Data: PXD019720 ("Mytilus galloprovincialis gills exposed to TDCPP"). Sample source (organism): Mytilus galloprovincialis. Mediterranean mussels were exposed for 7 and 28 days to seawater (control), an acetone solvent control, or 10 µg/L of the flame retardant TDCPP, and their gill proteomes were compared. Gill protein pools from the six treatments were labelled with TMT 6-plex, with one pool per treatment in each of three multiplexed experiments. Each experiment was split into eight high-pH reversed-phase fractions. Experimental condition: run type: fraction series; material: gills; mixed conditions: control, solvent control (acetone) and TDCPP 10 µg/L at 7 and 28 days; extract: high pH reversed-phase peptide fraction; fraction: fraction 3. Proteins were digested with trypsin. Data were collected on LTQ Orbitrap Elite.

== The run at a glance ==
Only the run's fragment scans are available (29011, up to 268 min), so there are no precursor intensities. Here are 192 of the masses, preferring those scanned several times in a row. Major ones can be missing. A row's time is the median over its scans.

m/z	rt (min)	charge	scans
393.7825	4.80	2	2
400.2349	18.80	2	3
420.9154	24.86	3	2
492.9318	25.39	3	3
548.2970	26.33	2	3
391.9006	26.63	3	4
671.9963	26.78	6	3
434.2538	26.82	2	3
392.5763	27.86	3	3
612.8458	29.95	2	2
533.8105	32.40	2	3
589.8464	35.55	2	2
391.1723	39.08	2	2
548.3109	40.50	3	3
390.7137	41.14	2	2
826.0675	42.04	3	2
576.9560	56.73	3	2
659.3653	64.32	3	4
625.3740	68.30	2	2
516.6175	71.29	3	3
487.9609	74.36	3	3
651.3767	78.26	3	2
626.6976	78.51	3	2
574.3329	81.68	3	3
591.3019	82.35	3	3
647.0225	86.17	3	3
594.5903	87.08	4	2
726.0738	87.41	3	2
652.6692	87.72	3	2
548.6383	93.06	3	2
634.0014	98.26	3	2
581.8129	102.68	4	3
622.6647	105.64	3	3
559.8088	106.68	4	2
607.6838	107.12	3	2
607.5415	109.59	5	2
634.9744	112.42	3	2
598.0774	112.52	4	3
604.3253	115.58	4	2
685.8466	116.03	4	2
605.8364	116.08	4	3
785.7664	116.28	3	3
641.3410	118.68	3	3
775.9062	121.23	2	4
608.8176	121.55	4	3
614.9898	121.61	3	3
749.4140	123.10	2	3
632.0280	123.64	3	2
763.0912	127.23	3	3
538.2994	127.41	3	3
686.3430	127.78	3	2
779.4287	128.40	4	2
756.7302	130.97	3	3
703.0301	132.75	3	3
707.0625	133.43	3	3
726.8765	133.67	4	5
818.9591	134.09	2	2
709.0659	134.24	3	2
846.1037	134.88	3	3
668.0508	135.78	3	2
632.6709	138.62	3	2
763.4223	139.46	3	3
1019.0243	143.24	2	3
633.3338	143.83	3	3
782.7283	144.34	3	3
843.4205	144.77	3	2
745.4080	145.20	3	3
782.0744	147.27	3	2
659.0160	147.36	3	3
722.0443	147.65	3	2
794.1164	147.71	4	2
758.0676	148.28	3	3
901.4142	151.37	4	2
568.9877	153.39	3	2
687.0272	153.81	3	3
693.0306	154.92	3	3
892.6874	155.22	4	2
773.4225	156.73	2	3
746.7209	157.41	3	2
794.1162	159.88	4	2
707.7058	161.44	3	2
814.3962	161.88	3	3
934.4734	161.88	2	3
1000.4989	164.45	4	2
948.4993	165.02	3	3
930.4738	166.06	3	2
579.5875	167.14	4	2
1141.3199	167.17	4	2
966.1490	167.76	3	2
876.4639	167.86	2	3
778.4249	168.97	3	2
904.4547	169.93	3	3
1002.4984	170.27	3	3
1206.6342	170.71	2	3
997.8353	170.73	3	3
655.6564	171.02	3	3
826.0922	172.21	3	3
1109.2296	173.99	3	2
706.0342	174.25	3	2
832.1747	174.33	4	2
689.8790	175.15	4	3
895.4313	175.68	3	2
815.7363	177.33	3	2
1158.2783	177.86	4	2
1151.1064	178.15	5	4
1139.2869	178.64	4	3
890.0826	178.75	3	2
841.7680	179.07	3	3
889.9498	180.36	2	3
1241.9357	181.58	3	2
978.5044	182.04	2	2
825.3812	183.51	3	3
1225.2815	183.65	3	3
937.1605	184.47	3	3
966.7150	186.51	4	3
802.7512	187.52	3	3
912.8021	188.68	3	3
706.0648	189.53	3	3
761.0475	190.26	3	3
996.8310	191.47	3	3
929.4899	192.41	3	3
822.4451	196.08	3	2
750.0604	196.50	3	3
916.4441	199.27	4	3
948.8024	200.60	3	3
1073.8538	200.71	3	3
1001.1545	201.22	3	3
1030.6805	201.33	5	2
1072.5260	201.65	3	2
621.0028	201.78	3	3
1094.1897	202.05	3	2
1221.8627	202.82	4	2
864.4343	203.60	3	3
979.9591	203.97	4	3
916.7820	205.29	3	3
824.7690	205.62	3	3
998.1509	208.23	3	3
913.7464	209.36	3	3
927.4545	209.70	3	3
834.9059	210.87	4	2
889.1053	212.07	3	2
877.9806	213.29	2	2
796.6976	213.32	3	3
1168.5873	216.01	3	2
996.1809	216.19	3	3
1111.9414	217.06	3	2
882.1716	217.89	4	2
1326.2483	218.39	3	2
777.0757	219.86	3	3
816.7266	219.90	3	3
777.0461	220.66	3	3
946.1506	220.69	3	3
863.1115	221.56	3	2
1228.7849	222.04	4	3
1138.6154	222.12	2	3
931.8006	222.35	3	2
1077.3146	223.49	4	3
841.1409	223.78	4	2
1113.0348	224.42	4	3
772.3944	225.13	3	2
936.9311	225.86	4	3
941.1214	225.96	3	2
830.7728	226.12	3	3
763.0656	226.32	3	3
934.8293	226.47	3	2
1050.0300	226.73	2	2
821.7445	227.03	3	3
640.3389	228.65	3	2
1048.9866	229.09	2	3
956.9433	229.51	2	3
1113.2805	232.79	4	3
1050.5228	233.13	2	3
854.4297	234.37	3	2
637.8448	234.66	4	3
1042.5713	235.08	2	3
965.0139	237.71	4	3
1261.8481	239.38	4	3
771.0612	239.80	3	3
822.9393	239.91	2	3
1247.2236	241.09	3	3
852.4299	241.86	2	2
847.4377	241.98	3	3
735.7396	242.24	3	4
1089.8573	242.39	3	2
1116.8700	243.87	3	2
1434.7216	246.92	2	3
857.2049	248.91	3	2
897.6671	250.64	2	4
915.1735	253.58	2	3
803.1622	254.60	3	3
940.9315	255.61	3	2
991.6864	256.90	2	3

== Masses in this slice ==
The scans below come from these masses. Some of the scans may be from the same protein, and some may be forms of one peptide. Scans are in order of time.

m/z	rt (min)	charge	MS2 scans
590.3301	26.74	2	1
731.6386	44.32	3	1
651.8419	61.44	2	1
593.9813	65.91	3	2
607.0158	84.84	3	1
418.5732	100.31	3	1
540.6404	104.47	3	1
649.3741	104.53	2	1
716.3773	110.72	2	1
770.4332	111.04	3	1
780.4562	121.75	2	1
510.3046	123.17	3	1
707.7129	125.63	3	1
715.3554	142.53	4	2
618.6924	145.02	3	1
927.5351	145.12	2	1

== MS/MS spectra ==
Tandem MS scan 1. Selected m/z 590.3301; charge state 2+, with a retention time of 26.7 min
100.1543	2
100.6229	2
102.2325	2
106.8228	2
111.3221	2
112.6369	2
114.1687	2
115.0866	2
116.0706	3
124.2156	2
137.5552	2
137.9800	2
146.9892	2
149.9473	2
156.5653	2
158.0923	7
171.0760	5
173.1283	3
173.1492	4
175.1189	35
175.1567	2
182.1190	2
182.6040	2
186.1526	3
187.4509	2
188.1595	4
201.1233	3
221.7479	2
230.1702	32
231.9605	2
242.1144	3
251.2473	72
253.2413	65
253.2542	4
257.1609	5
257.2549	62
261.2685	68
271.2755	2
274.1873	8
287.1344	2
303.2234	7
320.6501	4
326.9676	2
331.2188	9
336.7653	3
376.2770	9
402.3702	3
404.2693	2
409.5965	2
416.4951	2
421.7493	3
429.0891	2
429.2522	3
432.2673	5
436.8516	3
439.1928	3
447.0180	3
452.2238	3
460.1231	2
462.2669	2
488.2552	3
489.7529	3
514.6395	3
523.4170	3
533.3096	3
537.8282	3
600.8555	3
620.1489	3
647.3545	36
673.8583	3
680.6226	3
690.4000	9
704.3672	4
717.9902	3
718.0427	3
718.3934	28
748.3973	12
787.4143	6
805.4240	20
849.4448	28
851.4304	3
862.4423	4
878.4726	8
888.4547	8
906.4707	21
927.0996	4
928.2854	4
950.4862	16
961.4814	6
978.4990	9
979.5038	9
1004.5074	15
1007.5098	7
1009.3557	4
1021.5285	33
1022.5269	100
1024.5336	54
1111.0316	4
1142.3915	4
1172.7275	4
Ions assigned: 175.1189 y1 +R; 274.1873 y2 +V; 462.2669 y4 +ST; 748.3973 y8; 849.4448 y9 +T; 331.2188 b1 +[TMT6plex]-T; 432.2673 b2 +T; 533.3096 b3 +T; 647.3545 b5 +GG; 718.3934 b6 +A; 805.4240 b7 +S; 906.4707 b8 +T; 158.0923 y1-NH3; 257.1609 y2-NH3; 787.4143 b7-H2O; 888.4547 b8-H2O; 303.2234 a1; 404.2693 a2; 690.4000 a6; 878.4726 a8; 287.1344 int(TGGA); 230.1702 cleaved tag
Shortlist:
1) [TMT6plex]-TTTGGASTVR, 99%

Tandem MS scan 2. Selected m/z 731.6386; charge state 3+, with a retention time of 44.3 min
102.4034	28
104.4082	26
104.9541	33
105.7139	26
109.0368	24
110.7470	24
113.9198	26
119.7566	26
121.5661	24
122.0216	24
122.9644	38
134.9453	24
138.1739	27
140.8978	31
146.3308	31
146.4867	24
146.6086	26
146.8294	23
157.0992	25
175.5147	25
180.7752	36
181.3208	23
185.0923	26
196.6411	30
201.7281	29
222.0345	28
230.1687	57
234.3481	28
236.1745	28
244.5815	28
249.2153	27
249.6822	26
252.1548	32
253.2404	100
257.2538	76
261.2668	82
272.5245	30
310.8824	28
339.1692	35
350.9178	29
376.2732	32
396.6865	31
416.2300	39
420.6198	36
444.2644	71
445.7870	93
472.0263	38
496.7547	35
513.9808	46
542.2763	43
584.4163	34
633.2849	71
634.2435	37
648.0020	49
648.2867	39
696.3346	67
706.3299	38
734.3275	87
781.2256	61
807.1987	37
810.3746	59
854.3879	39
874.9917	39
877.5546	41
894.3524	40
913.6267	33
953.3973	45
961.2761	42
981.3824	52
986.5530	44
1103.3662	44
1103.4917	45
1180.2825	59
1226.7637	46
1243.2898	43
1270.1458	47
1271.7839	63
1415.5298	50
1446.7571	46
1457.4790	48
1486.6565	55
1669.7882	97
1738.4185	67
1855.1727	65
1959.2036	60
Ions assigned: 376.2732 y1 +K[TMT6plex]; 696.3346 y3 +C[Carbamidomethyl]C[Carbamidomethyl]; 810.3746 y4 +N; 416.2300 b2 +[TMT6plex]-GE; 633.2849 b4 +GC[Carbamidomethyl]; 734.3275 b5 +T; 894.3524 b6 +C[Carbamidomethyl]; 981.3824 b7 +S; 953.3973 y5-NH3; 706.3299 a5; 230.1687 cleaved tag
Shortlist:
1) [TMT6plex]-GEGC[Carbamidomethyl]TC[Carbamidomethyl]SANGC[Carbamidomethyl]NC[Carbamidomethyl]C[Carbamidomethyl]K[TMT6plex], 90%

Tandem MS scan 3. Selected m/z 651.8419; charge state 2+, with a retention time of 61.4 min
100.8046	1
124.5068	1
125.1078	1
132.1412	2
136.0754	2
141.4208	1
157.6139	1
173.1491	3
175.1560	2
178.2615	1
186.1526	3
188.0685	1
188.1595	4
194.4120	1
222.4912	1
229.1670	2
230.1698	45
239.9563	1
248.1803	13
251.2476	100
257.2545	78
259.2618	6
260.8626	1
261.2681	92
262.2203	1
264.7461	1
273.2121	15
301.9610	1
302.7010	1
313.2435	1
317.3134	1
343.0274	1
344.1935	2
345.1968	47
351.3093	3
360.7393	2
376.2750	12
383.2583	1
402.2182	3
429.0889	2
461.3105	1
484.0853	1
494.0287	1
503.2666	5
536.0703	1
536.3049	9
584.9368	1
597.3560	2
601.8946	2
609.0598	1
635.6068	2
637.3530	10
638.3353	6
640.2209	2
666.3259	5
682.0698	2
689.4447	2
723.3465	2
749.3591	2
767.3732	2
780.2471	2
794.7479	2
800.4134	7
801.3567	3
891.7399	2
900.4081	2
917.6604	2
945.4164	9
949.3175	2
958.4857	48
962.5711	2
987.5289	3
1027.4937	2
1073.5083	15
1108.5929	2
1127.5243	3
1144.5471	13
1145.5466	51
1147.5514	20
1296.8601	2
Ions assigned: 376.2750 y1 +K[TMT6plex]; 536.3049 y2 +C[Carbamidomethyl]; 637.3530 y3 +T; 800.4134 y4 +Y; 958.4857 y6 +GT; 345.1968 b1 +[TMT6plex]-N[Deamidated]; 402.2182 b2 +G; 503.2666 b3 +T; 666.3259 b4 +Y; 767.3732 b5 +T; 749.3591 b5-H2O; 638.3353 a4; 136.0754 imm. Y; 230.1698 cleaved tag
Shortlist:
1) [TMT6plex]-N[Deamidated]GTYTC[Carbamidomethyl]K[TMT6plex], 99%

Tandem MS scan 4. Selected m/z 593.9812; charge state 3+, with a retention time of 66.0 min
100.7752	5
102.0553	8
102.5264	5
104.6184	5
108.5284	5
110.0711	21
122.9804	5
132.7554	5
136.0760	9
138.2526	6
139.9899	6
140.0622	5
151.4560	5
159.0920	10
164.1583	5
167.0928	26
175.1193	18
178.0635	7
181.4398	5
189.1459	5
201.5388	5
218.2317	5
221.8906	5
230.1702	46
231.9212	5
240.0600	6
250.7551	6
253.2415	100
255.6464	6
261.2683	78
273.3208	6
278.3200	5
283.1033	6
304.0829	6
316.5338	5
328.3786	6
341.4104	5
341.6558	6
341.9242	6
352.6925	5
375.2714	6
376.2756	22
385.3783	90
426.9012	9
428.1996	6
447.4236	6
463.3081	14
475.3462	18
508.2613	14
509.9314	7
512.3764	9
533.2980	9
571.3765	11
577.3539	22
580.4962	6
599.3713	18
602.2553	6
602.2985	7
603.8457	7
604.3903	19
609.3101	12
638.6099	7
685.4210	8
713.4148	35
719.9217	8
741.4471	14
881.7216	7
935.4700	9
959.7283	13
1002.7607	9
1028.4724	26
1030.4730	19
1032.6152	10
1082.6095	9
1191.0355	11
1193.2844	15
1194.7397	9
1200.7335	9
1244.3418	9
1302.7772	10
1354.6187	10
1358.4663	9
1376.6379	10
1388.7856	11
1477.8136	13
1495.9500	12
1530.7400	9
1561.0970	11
Ions assigned: no assignments
Shortlist: unidentified

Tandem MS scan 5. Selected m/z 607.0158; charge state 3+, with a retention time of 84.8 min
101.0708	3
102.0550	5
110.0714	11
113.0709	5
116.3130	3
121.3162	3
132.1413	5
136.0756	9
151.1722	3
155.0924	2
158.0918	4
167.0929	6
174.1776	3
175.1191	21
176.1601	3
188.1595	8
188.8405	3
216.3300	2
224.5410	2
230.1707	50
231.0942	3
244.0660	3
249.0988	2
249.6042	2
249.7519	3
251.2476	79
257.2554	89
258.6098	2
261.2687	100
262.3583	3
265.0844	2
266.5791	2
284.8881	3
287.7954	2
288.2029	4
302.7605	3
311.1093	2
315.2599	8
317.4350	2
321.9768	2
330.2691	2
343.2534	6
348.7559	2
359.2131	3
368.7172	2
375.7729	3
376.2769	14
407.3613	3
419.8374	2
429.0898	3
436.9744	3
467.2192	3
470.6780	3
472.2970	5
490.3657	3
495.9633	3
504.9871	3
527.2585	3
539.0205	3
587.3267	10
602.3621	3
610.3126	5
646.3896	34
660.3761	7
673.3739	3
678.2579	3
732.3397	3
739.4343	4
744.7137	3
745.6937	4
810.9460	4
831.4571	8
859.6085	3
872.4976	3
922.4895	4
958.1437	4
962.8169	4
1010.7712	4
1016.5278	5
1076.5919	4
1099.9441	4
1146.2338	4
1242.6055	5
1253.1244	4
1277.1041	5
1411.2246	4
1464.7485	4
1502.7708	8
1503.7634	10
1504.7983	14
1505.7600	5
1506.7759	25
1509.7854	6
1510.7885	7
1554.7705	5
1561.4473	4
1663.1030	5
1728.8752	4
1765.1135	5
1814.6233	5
Ions assigned: 175.1191 y1 +R; 288.2029 y2 +I; 646.3896 y6; 343.2534 b1 +[TMT6plex]-I; 472.2970 b2 +E; 587.3267 b3 +D; 158.0918 y1-NH3; 315.2599 a1; 102.0550 imm. E; 230.1707 cleaved tag
Shortlist:
1) [TMT6plex]-IEDNK[TMT6plex]DGTVTIR, 70%

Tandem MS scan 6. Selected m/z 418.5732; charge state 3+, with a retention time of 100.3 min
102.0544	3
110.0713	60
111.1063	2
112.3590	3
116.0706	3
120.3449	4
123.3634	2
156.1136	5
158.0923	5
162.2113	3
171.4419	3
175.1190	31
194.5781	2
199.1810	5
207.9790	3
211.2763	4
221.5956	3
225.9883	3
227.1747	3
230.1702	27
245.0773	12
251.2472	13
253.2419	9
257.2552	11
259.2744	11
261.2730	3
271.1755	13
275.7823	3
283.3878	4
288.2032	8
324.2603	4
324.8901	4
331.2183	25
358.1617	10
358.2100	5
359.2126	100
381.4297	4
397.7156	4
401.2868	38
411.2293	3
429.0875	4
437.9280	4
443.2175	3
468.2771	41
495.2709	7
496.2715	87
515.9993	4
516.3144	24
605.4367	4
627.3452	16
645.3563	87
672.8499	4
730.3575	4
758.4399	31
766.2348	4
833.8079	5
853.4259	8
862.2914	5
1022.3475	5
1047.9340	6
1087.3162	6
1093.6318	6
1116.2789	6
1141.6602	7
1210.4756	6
Ions assigned: 175.1190 y1 +R; 288.2032 y2 +L; 401.2868 y3 +L; 516.3144 y4 +D; 645.3563 y5 +E; 758.4399 y6 +I; 359.2126 b1 +[TMT6plex]-E; 496.2715 b2 +H; 853.4259 b5 +IED; 158.0923 y1-NH3; 271.1755 y2-NH3; 627.3452 y5-H2O; 331.2183 a1; 468.2771 a2; 199.1810 int(LL-CO); 227.1747 int(LL); 245.0773 int(ED); 358.1617 int(IED); 102.0544 imm. E; 110.0713 imm. H; 230.1702 cleaved tag
Shortlist:
1) [TMT6plex]-EHIEDLLR, 99%

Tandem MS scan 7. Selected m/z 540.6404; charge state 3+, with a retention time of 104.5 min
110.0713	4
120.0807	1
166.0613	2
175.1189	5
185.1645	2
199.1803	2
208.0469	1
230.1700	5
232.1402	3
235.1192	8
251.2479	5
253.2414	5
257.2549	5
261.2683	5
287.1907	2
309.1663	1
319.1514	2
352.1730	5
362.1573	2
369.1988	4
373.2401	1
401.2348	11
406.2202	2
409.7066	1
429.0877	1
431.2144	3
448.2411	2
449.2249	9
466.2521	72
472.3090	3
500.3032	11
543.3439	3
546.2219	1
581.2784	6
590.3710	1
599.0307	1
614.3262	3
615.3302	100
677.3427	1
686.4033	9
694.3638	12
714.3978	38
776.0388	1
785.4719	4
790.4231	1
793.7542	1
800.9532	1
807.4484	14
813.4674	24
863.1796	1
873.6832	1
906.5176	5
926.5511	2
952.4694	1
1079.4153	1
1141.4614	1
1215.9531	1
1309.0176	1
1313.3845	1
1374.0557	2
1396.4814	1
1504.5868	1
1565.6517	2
Ions assigned: 175.1189 y1 +R; 232.1402 y2 +G; 369.1988 y3 +H; 466.2521 y4 +P; 581.2784 y5 +D; 694.3638 y6 +L; 807.4484 y7 +I; 906.5176 y8 +V; 287.1907 b1 +[TMT6plex]-G; 401.2348 b2 +N; 500.3032 b3 +V; 615.3302 b4 +D; 714.3978 b5 +V; 813.4674 b6 +V; 926.5511 b7 +I; 352.1730 y3-NH3; 448.2411 y4-H2O; 449.2249 y4-NH3; 677.3427 y6-NH3; 790.4231 y7-NH3; 373.2401 a2; 472.3090 a3; 686.4033 a5; 785.4719 a6; 235.1192 int(PH); 110.0713 imm. H; 230.1700 cleaved tag
Shortlist:
1) [TMT6plex]-GNVDVVILDPHGR, 99%

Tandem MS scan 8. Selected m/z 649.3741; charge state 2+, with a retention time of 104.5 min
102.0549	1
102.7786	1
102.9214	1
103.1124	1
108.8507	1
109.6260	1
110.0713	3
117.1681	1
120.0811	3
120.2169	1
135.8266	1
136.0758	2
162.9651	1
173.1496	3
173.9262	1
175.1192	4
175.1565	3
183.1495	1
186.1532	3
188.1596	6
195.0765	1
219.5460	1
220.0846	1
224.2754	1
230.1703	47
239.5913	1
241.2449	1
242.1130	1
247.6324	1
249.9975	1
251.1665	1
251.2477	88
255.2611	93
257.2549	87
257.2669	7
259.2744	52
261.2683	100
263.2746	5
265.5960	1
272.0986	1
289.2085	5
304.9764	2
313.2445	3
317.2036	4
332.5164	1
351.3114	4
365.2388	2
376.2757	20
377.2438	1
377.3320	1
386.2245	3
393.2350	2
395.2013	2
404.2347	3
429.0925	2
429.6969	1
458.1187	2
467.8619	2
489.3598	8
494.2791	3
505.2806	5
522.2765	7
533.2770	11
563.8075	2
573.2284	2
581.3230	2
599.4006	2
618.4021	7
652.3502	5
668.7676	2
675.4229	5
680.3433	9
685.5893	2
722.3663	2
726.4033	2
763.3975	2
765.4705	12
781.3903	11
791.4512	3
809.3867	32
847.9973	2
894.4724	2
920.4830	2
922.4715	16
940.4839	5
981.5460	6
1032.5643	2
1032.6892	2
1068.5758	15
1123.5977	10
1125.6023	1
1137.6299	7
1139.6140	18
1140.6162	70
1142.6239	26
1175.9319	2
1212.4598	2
Ions assigned: 376.2757 y1 +K[TMT6plex]; 489.3598 y2 +L; 618.4021 y3 +E; 765.4705 y4 +F; 981.5460 y6 +SE; 317.2036 b1 +[TMT6plex]-S; 404.2347 b2 +S; 533.2770 b3 +E; 680.3433 b4 +F; 809.3867 b5 +E; 922.4715 b6 +L; 386.2245 b2-H2O; 289.2085 a1; 505.2806 a3; 652.3502 a4; 781.3903 a5; 894.4724 a6; 102.0549 imm. E; 120.0811 imm. F; 230.1703 cleaved tag
Shortlist:
1) [TMT6plex]-SSEFELK[TMT6plex], 98%

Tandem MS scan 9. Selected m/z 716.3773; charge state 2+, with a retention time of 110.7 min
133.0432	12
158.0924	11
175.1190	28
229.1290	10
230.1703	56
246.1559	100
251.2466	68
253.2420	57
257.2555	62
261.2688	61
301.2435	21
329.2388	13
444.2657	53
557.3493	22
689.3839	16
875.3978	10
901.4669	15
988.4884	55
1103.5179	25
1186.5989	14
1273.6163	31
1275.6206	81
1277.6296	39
Ions assigned: 175.1190 y1 +R; 246.1559 y2 +A; 875.3978 y8; 988.4884 y9 +I; 1103.5179 y10 +D; 329.2388 b1 +[TMT6plex]-V; 444.2657 b2 +D; 557.3493 b3 +I; 901.4669 b6 +C[Carbamidomethyl]PS; 1186.5989 b9 +IGD; 158.0924 y1-NH3; 229.1290 y2-NH3; 301.2435 a1; 133.0432 imm. C(cam); 230.1703 cleaved tag
Shortlist:
1) [TMT6plex]-VDIC[Carbamidomethyl]PSIGDAR, 99%

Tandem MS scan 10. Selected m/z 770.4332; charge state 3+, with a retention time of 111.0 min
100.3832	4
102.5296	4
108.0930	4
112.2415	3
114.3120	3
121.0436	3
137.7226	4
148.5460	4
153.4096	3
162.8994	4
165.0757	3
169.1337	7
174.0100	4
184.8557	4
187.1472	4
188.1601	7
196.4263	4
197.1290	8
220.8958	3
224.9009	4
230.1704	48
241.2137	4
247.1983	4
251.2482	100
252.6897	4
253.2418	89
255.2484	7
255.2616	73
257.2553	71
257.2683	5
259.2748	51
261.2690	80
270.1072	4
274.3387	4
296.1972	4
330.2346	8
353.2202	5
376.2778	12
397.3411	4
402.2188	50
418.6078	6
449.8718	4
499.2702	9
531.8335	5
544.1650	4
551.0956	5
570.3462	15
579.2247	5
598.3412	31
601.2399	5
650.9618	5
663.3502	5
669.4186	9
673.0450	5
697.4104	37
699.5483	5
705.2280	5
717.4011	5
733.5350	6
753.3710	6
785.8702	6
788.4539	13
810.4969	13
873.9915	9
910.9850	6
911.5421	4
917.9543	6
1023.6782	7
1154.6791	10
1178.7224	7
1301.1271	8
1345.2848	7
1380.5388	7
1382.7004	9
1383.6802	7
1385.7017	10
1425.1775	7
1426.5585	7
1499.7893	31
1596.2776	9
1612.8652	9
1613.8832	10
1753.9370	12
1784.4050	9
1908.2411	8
Ions assigned: 376.2778 y1 +K[TMT6plex]; 733.5350 y2 +K[TMT6plex]; 1154.6791 y5 +EEY; 1499.7893 y8 +TED; 1612.8652 y9 +I; 402.2188 b2 +[TMT6plex]-GD; 499.2702 b3 +P; 598.3412 b4 +V; 697.4104 b5 +V; 810.4969 b6 +I; 911.5421 b7 +T; 570.3462 a4; 669.4186 a5; 230.1704 cleaved tag
Shortlist:
1) [TMT6plex]-GDPVVITEDEEYK[TMT6plex]K[TMT6plex], 99%

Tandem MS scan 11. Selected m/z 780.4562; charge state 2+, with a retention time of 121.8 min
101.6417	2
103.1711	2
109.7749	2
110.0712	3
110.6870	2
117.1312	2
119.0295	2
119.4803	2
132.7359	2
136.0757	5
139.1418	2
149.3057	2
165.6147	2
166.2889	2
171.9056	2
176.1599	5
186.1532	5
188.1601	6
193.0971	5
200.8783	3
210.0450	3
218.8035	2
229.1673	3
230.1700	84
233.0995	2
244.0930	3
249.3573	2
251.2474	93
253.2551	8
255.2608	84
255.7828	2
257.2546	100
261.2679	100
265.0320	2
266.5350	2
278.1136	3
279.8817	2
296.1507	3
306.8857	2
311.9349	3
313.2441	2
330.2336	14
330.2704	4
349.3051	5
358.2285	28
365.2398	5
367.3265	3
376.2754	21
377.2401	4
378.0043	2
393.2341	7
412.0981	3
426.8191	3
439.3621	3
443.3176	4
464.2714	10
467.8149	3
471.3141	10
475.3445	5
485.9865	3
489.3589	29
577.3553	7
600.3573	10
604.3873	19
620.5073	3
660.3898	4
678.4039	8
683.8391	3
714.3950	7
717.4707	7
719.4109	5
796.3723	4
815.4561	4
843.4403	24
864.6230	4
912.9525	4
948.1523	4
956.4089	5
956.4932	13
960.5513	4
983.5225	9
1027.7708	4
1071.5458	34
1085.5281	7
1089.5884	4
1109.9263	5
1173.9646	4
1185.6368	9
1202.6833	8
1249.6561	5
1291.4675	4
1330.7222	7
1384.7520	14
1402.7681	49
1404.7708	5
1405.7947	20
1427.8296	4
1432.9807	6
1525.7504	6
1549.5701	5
Ions assigned: 376.2754 y1 +K[TMT6plex]; 489.3589 y2 +L; 604.3873 y3 +D; 717.4707 y4 +I; 960.5513 y6 +NE; 1089.5884 y7 +E; 1202.6833 y8 +L; 358.2285 b1 +[TMT6plex]-Q; 471.3141 b2 +L; 600.3573 b3 +E; 714.3950 b4 +N; 843.4403 b5 +E; 1071.5458 b7 +ID; 330.2336 a1; 443.3176 a2; 230.1700 cleaved tag
Shortlist:
1) [TMT6plex]-QLENEIDLK[TMT6plex], 99%

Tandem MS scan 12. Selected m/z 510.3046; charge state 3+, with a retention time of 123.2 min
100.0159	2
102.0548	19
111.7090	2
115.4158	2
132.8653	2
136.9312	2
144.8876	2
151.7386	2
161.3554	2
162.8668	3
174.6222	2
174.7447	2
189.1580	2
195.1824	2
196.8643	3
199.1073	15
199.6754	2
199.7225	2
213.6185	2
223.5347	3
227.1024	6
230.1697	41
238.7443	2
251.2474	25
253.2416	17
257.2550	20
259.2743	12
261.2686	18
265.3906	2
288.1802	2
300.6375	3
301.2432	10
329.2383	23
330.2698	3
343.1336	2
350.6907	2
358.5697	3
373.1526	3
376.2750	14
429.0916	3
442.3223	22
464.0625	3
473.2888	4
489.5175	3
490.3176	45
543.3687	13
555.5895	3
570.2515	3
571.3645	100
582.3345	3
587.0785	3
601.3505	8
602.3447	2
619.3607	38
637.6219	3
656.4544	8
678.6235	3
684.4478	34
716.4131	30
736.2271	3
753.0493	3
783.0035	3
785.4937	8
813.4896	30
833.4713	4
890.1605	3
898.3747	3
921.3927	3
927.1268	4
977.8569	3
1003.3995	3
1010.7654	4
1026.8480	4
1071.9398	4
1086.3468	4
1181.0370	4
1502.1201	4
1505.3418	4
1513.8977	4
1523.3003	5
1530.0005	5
Ions assigned: 376.2750 y1 +K[TMT6plex]; 490.3176 y2 +N; 619.3607 y3 +E; 716.4131 y4 +P; 329.2383 b1 +[TMT6plex]-V; 442.3223 b2 +L; 571.3645 b3 +E; 684.4478 b4 +L; 813.4896 b5 +E; 473.2888 y2-NH3; 601.3505 y3-H2O; 301.2432 a1; 543.3687 a3; 656.4544 a4; 785.4937 a5; 199.1073 int(EP-CO); 227.1024 int(EP); 102.0548 imm. E; 230.1697 cleaved tag
Shortlist:
1) [TMT6plex]-VLELEPENK[TMT6plex], 99%

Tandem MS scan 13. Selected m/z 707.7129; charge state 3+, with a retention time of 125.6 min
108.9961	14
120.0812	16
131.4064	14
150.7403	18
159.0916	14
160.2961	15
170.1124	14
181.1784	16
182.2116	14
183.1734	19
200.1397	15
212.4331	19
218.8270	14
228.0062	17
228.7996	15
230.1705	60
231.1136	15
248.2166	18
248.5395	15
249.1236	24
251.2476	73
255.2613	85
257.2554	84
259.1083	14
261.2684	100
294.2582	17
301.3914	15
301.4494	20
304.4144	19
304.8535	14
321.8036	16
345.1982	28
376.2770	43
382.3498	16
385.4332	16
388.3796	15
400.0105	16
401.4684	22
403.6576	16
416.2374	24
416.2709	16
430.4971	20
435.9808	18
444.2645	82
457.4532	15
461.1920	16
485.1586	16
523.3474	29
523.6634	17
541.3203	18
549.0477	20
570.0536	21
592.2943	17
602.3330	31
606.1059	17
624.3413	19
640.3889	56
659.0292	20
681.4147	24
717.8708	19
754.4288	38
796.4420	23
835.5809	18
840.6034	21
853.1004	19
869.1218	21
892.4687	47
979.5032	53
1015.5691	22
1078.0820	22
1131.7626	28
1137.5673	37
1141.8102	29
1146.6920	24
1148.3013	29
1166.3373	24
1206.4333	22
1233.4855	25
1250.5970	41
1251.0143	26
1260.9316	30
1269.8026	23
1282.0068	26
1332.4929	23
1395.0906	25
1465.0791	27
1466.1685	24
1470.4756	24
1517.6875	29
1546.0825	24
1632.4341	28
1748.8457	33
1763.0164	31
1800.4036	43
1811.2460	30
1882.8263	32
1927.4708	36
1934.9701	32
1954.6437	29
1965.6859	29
Ions assigned: 376.2770 y1 +K[TMT6plex]; 523.3474 y2 +F; 681.4147 y4 +GT; 796.4420 y5 +D; 345.1982 b1 +[TMT6plex]-D; 444.2645 b2 +V; 541.3203 b3 +P; 640.3889 b4 +V; 754.4288 b5 +N; 416.2709 a2; 120.0812 imm. F; 230.1705 cleaved tag
Shortlist:
1) [TMT6plex]-DVPVNTIDNQDGTFK[TMT6plex], 90%

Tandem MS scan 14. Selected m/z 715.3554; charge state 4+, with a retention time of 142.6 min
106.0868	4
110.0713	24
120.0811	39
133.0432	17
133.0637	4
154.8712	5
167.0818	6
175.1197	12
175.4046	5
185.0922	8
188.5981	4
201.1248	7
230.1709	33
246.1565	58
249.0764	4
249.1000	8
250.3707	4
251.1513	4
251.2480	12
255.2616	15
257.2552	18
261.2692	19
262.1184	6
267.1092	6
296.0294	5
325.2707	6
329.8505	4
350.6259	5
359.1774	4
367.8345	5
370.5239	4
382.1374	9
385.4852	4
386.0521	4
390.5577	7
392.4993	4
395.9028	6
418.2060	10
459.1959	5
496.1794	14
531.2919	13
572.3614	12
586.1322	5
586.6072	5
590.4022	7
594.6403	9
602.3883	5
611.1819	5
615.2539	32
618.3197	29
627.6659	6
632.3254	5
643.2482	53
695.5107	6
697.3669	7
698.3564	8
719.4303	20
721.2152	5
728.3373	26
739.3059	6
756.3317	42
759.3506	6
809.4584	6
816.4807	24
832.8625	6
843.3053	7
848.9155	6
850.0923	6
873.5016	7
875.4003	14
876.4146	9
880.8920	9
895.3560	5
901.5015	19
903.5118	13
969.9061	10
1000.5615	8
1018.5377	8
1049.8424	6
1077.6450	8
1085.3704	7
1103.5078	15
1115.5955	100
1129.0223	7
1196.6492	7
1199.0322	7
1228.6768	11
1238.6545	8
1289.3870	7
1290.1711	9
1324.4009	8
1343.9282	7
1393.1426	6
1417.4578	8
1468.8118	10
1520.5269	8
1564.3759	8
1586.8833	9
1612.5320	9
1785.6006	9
Compared with scan 9, the neutral mass is about 1426.65 Da heavier. The peaks in common include scan 9's y1, y2, y8 and y10.
Ions assigned: 175.1197 y1 +R; 246.1565 y2 +A; 418.2060 y4 +GD; 531.2919 y5 +I; 618.3197 y6 +S; 875.4003 y8 +C[Carbamidomethyl]P; 1103.5078 y10 +DI; 262.1184 b2 +FN; 643.2482 b5 +DEH; 756.3317 b6 +I; 697.3669 y7-H2O; 698.3564 y7-NH3; 739.3059 b6-NH3; 615.2539 a5; 728.3373 a6; 382.1374 int(DEH); 496.1794 int(NDEH); 572.3614 int(K[TMT6plex]VD); 602.3883 int(PFK[TMT6plex]); 719.4303 int(FK[TMT6plex]VD); 816.4807 int(PFK[TMT6plex]VD); 901.5015 int(PDSPFK[TMT6plex]); 110.0713 imm. H; 120.0811 imm. F; 133.0432 imm. C(cam); 230.1709 cleaved tag
Shortlist:
1) FNDEHIPDSPFK[TMT6plex]VDIC[Carbamidomethyl]PSIGDAR, 90%

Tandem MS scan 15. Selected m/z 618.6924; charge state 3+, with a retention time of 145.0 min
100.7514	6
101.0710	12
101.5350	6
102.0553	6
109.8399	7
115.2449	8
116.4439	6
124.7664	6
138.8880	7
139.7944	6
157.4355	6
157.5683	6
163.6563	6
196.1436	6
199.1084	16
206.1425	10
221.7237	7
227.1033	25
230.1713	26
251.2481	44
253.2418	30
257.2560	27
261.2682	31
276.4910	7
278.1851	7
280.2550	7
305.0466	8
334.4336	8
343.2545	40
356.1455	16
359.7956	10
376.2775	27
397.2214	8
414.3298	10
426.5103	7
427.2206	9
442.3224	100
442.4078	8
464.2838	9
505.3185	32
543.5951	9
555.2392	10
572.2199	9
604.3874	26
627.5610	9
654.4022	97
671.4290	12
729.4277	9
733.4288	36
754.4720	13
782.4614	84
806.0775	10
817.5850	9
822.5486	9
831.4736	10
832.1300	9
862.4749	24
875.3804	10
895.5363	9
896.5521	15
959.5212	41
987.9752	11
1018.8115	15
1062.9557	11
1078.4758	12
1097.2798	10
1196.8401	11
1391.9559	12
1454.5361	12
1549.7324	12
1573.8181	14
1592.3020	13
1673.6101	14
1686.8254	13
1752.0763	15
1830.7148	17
Ions assigned: 376.2775 y1 +K[TMT6plex]; 505.3185 y2 +E; 604.3874 y3 +V; 733.4288 y4 +E; 862.4749 y5 +E; 959.5212 y6 +P; 343.2545 b1 +[TMT6plex]-L; 442.3224 b2 +V; 654.4022 b4 +PD; 782.4614 b5 +Q; 414.3298 a2; 199.1084 int(PE-CO); 227.1033 int(PE); 356.1455 int(PEE); 101.0710 imm. Q; 102.0553 imm. E; 230.1713 cleaved tag
Shortlist:
1) [TMT6plex]-LVPDQLPEEVEK[TMT6plex], 99%

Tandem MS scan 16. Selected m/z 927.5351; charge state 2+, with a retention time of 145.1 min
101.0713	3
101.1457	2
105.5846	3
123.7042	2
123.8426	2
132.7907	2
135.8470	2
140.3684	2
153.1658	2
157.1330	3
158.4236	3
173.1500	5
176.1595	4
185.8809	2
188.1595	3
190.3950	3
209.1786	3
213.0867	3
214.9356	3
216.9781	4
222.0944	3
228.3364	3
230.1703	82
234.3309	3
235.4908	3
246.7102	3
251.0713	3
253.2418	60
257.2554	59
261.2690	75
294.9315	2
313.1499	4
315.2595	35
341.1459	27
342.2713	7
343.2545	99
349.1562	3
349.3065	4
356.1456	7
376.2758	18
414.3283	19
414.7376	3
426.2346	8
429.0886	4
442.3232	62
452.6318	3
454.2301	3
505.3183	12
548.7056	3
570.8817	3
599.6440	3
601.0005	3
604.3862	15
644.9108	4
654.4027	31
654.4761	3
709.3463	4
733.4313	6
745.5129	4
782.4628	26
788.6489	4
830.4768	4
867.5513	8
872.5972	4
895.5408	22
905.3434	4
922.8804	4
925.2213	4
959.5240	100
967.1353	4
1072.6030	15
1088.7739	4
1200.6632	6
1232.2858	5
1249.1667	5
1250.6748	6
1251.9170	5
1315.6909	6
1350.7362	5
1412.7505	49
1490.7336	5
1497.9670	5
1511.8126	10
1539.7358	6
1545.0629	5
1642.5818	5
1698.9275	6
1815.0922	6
The same neutral mass as scan 15, in a different charge state and at about the same time. Recurring here: that scan's b2, b4, b5, y1, y2, y3, y4 and y6.
Ions assigned: 376.2758 y1 +K[TMT6plex]; 505.3183 y2 +E; 604.3862 y3 +V; 733.4313 y4 +E; 959.5240 y6 +PE; 1072.6030 y7 +L; 1200.6632 y8 +Q; 1315.6909 y9 +D; 1412.7505 y10 +P; 1511.8126 y11 +V; 343.2545 b1 +[TMT6plex]-L; 442.3232 b2 +V; 654.4027 b4 +PD; 782.4628 b5 +Q; 895.5408 b6 +L; 1250.6748 b9 +PEE; 315.2595 a1; 414.3283 a2; 867.5513 a6; 213.0867 int(PD); 341.1459 int(PDQ); 356.1456 int(PEE); 454.2301 int(PDQL); 101.0713 imm. Q; 230.1703 cleaved tag
Shortlist:
1) [TMT6plex]-LVPDQLPEEVEK[TMT6plex], 99%

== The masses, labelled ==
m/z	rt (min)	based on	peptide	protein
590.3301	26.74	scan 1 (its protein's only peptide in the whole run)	[TMT6plex]-TTTGGASTVR	Uncharacterized protein (A0A8B6C1H2) (rests on one peptide)
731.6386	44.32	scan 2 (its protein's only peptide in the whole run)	[TMT6plex]-GEGC[Carbamidomethyl]TC[Carbamidomethyl]SANGC[Carbamidomethyl]NC[Carbamidomethyl]C[Carbamidomethyl]K[TMT6plex]	DUF4773 domain-containing protein (A0A8B6BMP2) (rests on one peptide)
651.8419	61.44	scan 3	[TMT6plex]-N[Deamidated]GTYTC[Carbamidomethyl]K[TMT6plex]	Calponin-homology (CH) domain-containing protein (A0A8B6CDM1)
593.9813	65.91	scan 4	not assigned	-
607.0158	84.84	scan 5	[TMT6plex]-IEDNK[TMT6plex]DGTVTIR (uncertain)	Calponin-homology (CH) domain-containing protein (A0A8B6CDM1), if the peptide is right
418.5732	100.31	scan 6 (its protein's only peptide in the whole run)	[TMT6plex]-EHIEDLLR	COP9 signalosome complex subunit 2 (A0A8B6E2A8) (rests on one peptide)
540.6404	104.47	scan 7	[TMT6plex]-GNVDVVILDPHGR	Calponin-homology (CH) domain-containing protein (A0A8B6CDM1)
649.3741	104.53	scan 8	[TMT6plex]-SSEFELK[TMT6plex]	Calponin-homology (CH) domain-containing protein (A0A8B6CDM1)
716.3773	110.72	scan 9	[TMT6plex]-VDIC[Carbamidomethyl]PSIGDAR	Calponin-homology (CH) domain-containing protein (A0A8B6CDM1)
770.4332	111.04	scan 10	[TMT6plex]-GDPVVITEDEEYK[TMT6plex]K[TMT6plex]	protein-glutamine gamma-glutamyltransferase (A0A8B6FD26)
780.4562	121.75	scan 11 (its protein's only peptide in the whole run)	[TMT6plex]-QLENEIDLK[TMT6plex]	Golgi SNAP receptor complex member 1 (A0A8B6EK43) (rests on one peptide)
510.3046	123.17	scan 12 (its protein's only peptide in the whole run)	[TMT6plex]-VLELEPENK[TMT6plex]	FK506-binding protein 4/5 (A0A8B6G5C9) (rests on one peptide)
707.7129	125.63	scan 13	[TMT6plex]-DVPVNTIDNQDGTFK[TMT6plex]	Calponin-homology (CH) domain-containing protein (A0A8B6CDM1)
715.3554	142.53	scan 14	FNDEHIPDSPFK[TMT6plex]VDIC[Carbamidomethyl]PSIGDAR	Calponin-homology (CH) domain-containing protein (A0A8B6CDM1)
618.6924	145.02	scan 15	[TMT6plex]-LVPDQLPEEVEK[TMT6plex]	Cytosolic nonspecific dipeptidase (A0A8B6GU63)
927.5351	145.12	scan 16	[TMT6plex]-LVPDQLPEEVEK[TMT6plex]	Cytosolic nonspecific dipeptidase (A0A8B6GU63)

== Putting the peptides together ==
- Scans 3, 7, 8, 9, 13 and 14: 6 peptides of Calponin-homology (CH) domain-containing protein (MGAL_10B092334B, A0A8B6CDM1). These scans cover residues 264-276, 583-589, 669-683, 2079-2085 and 2396-2418 of its 2730 residues. Scan 5 may belong here too.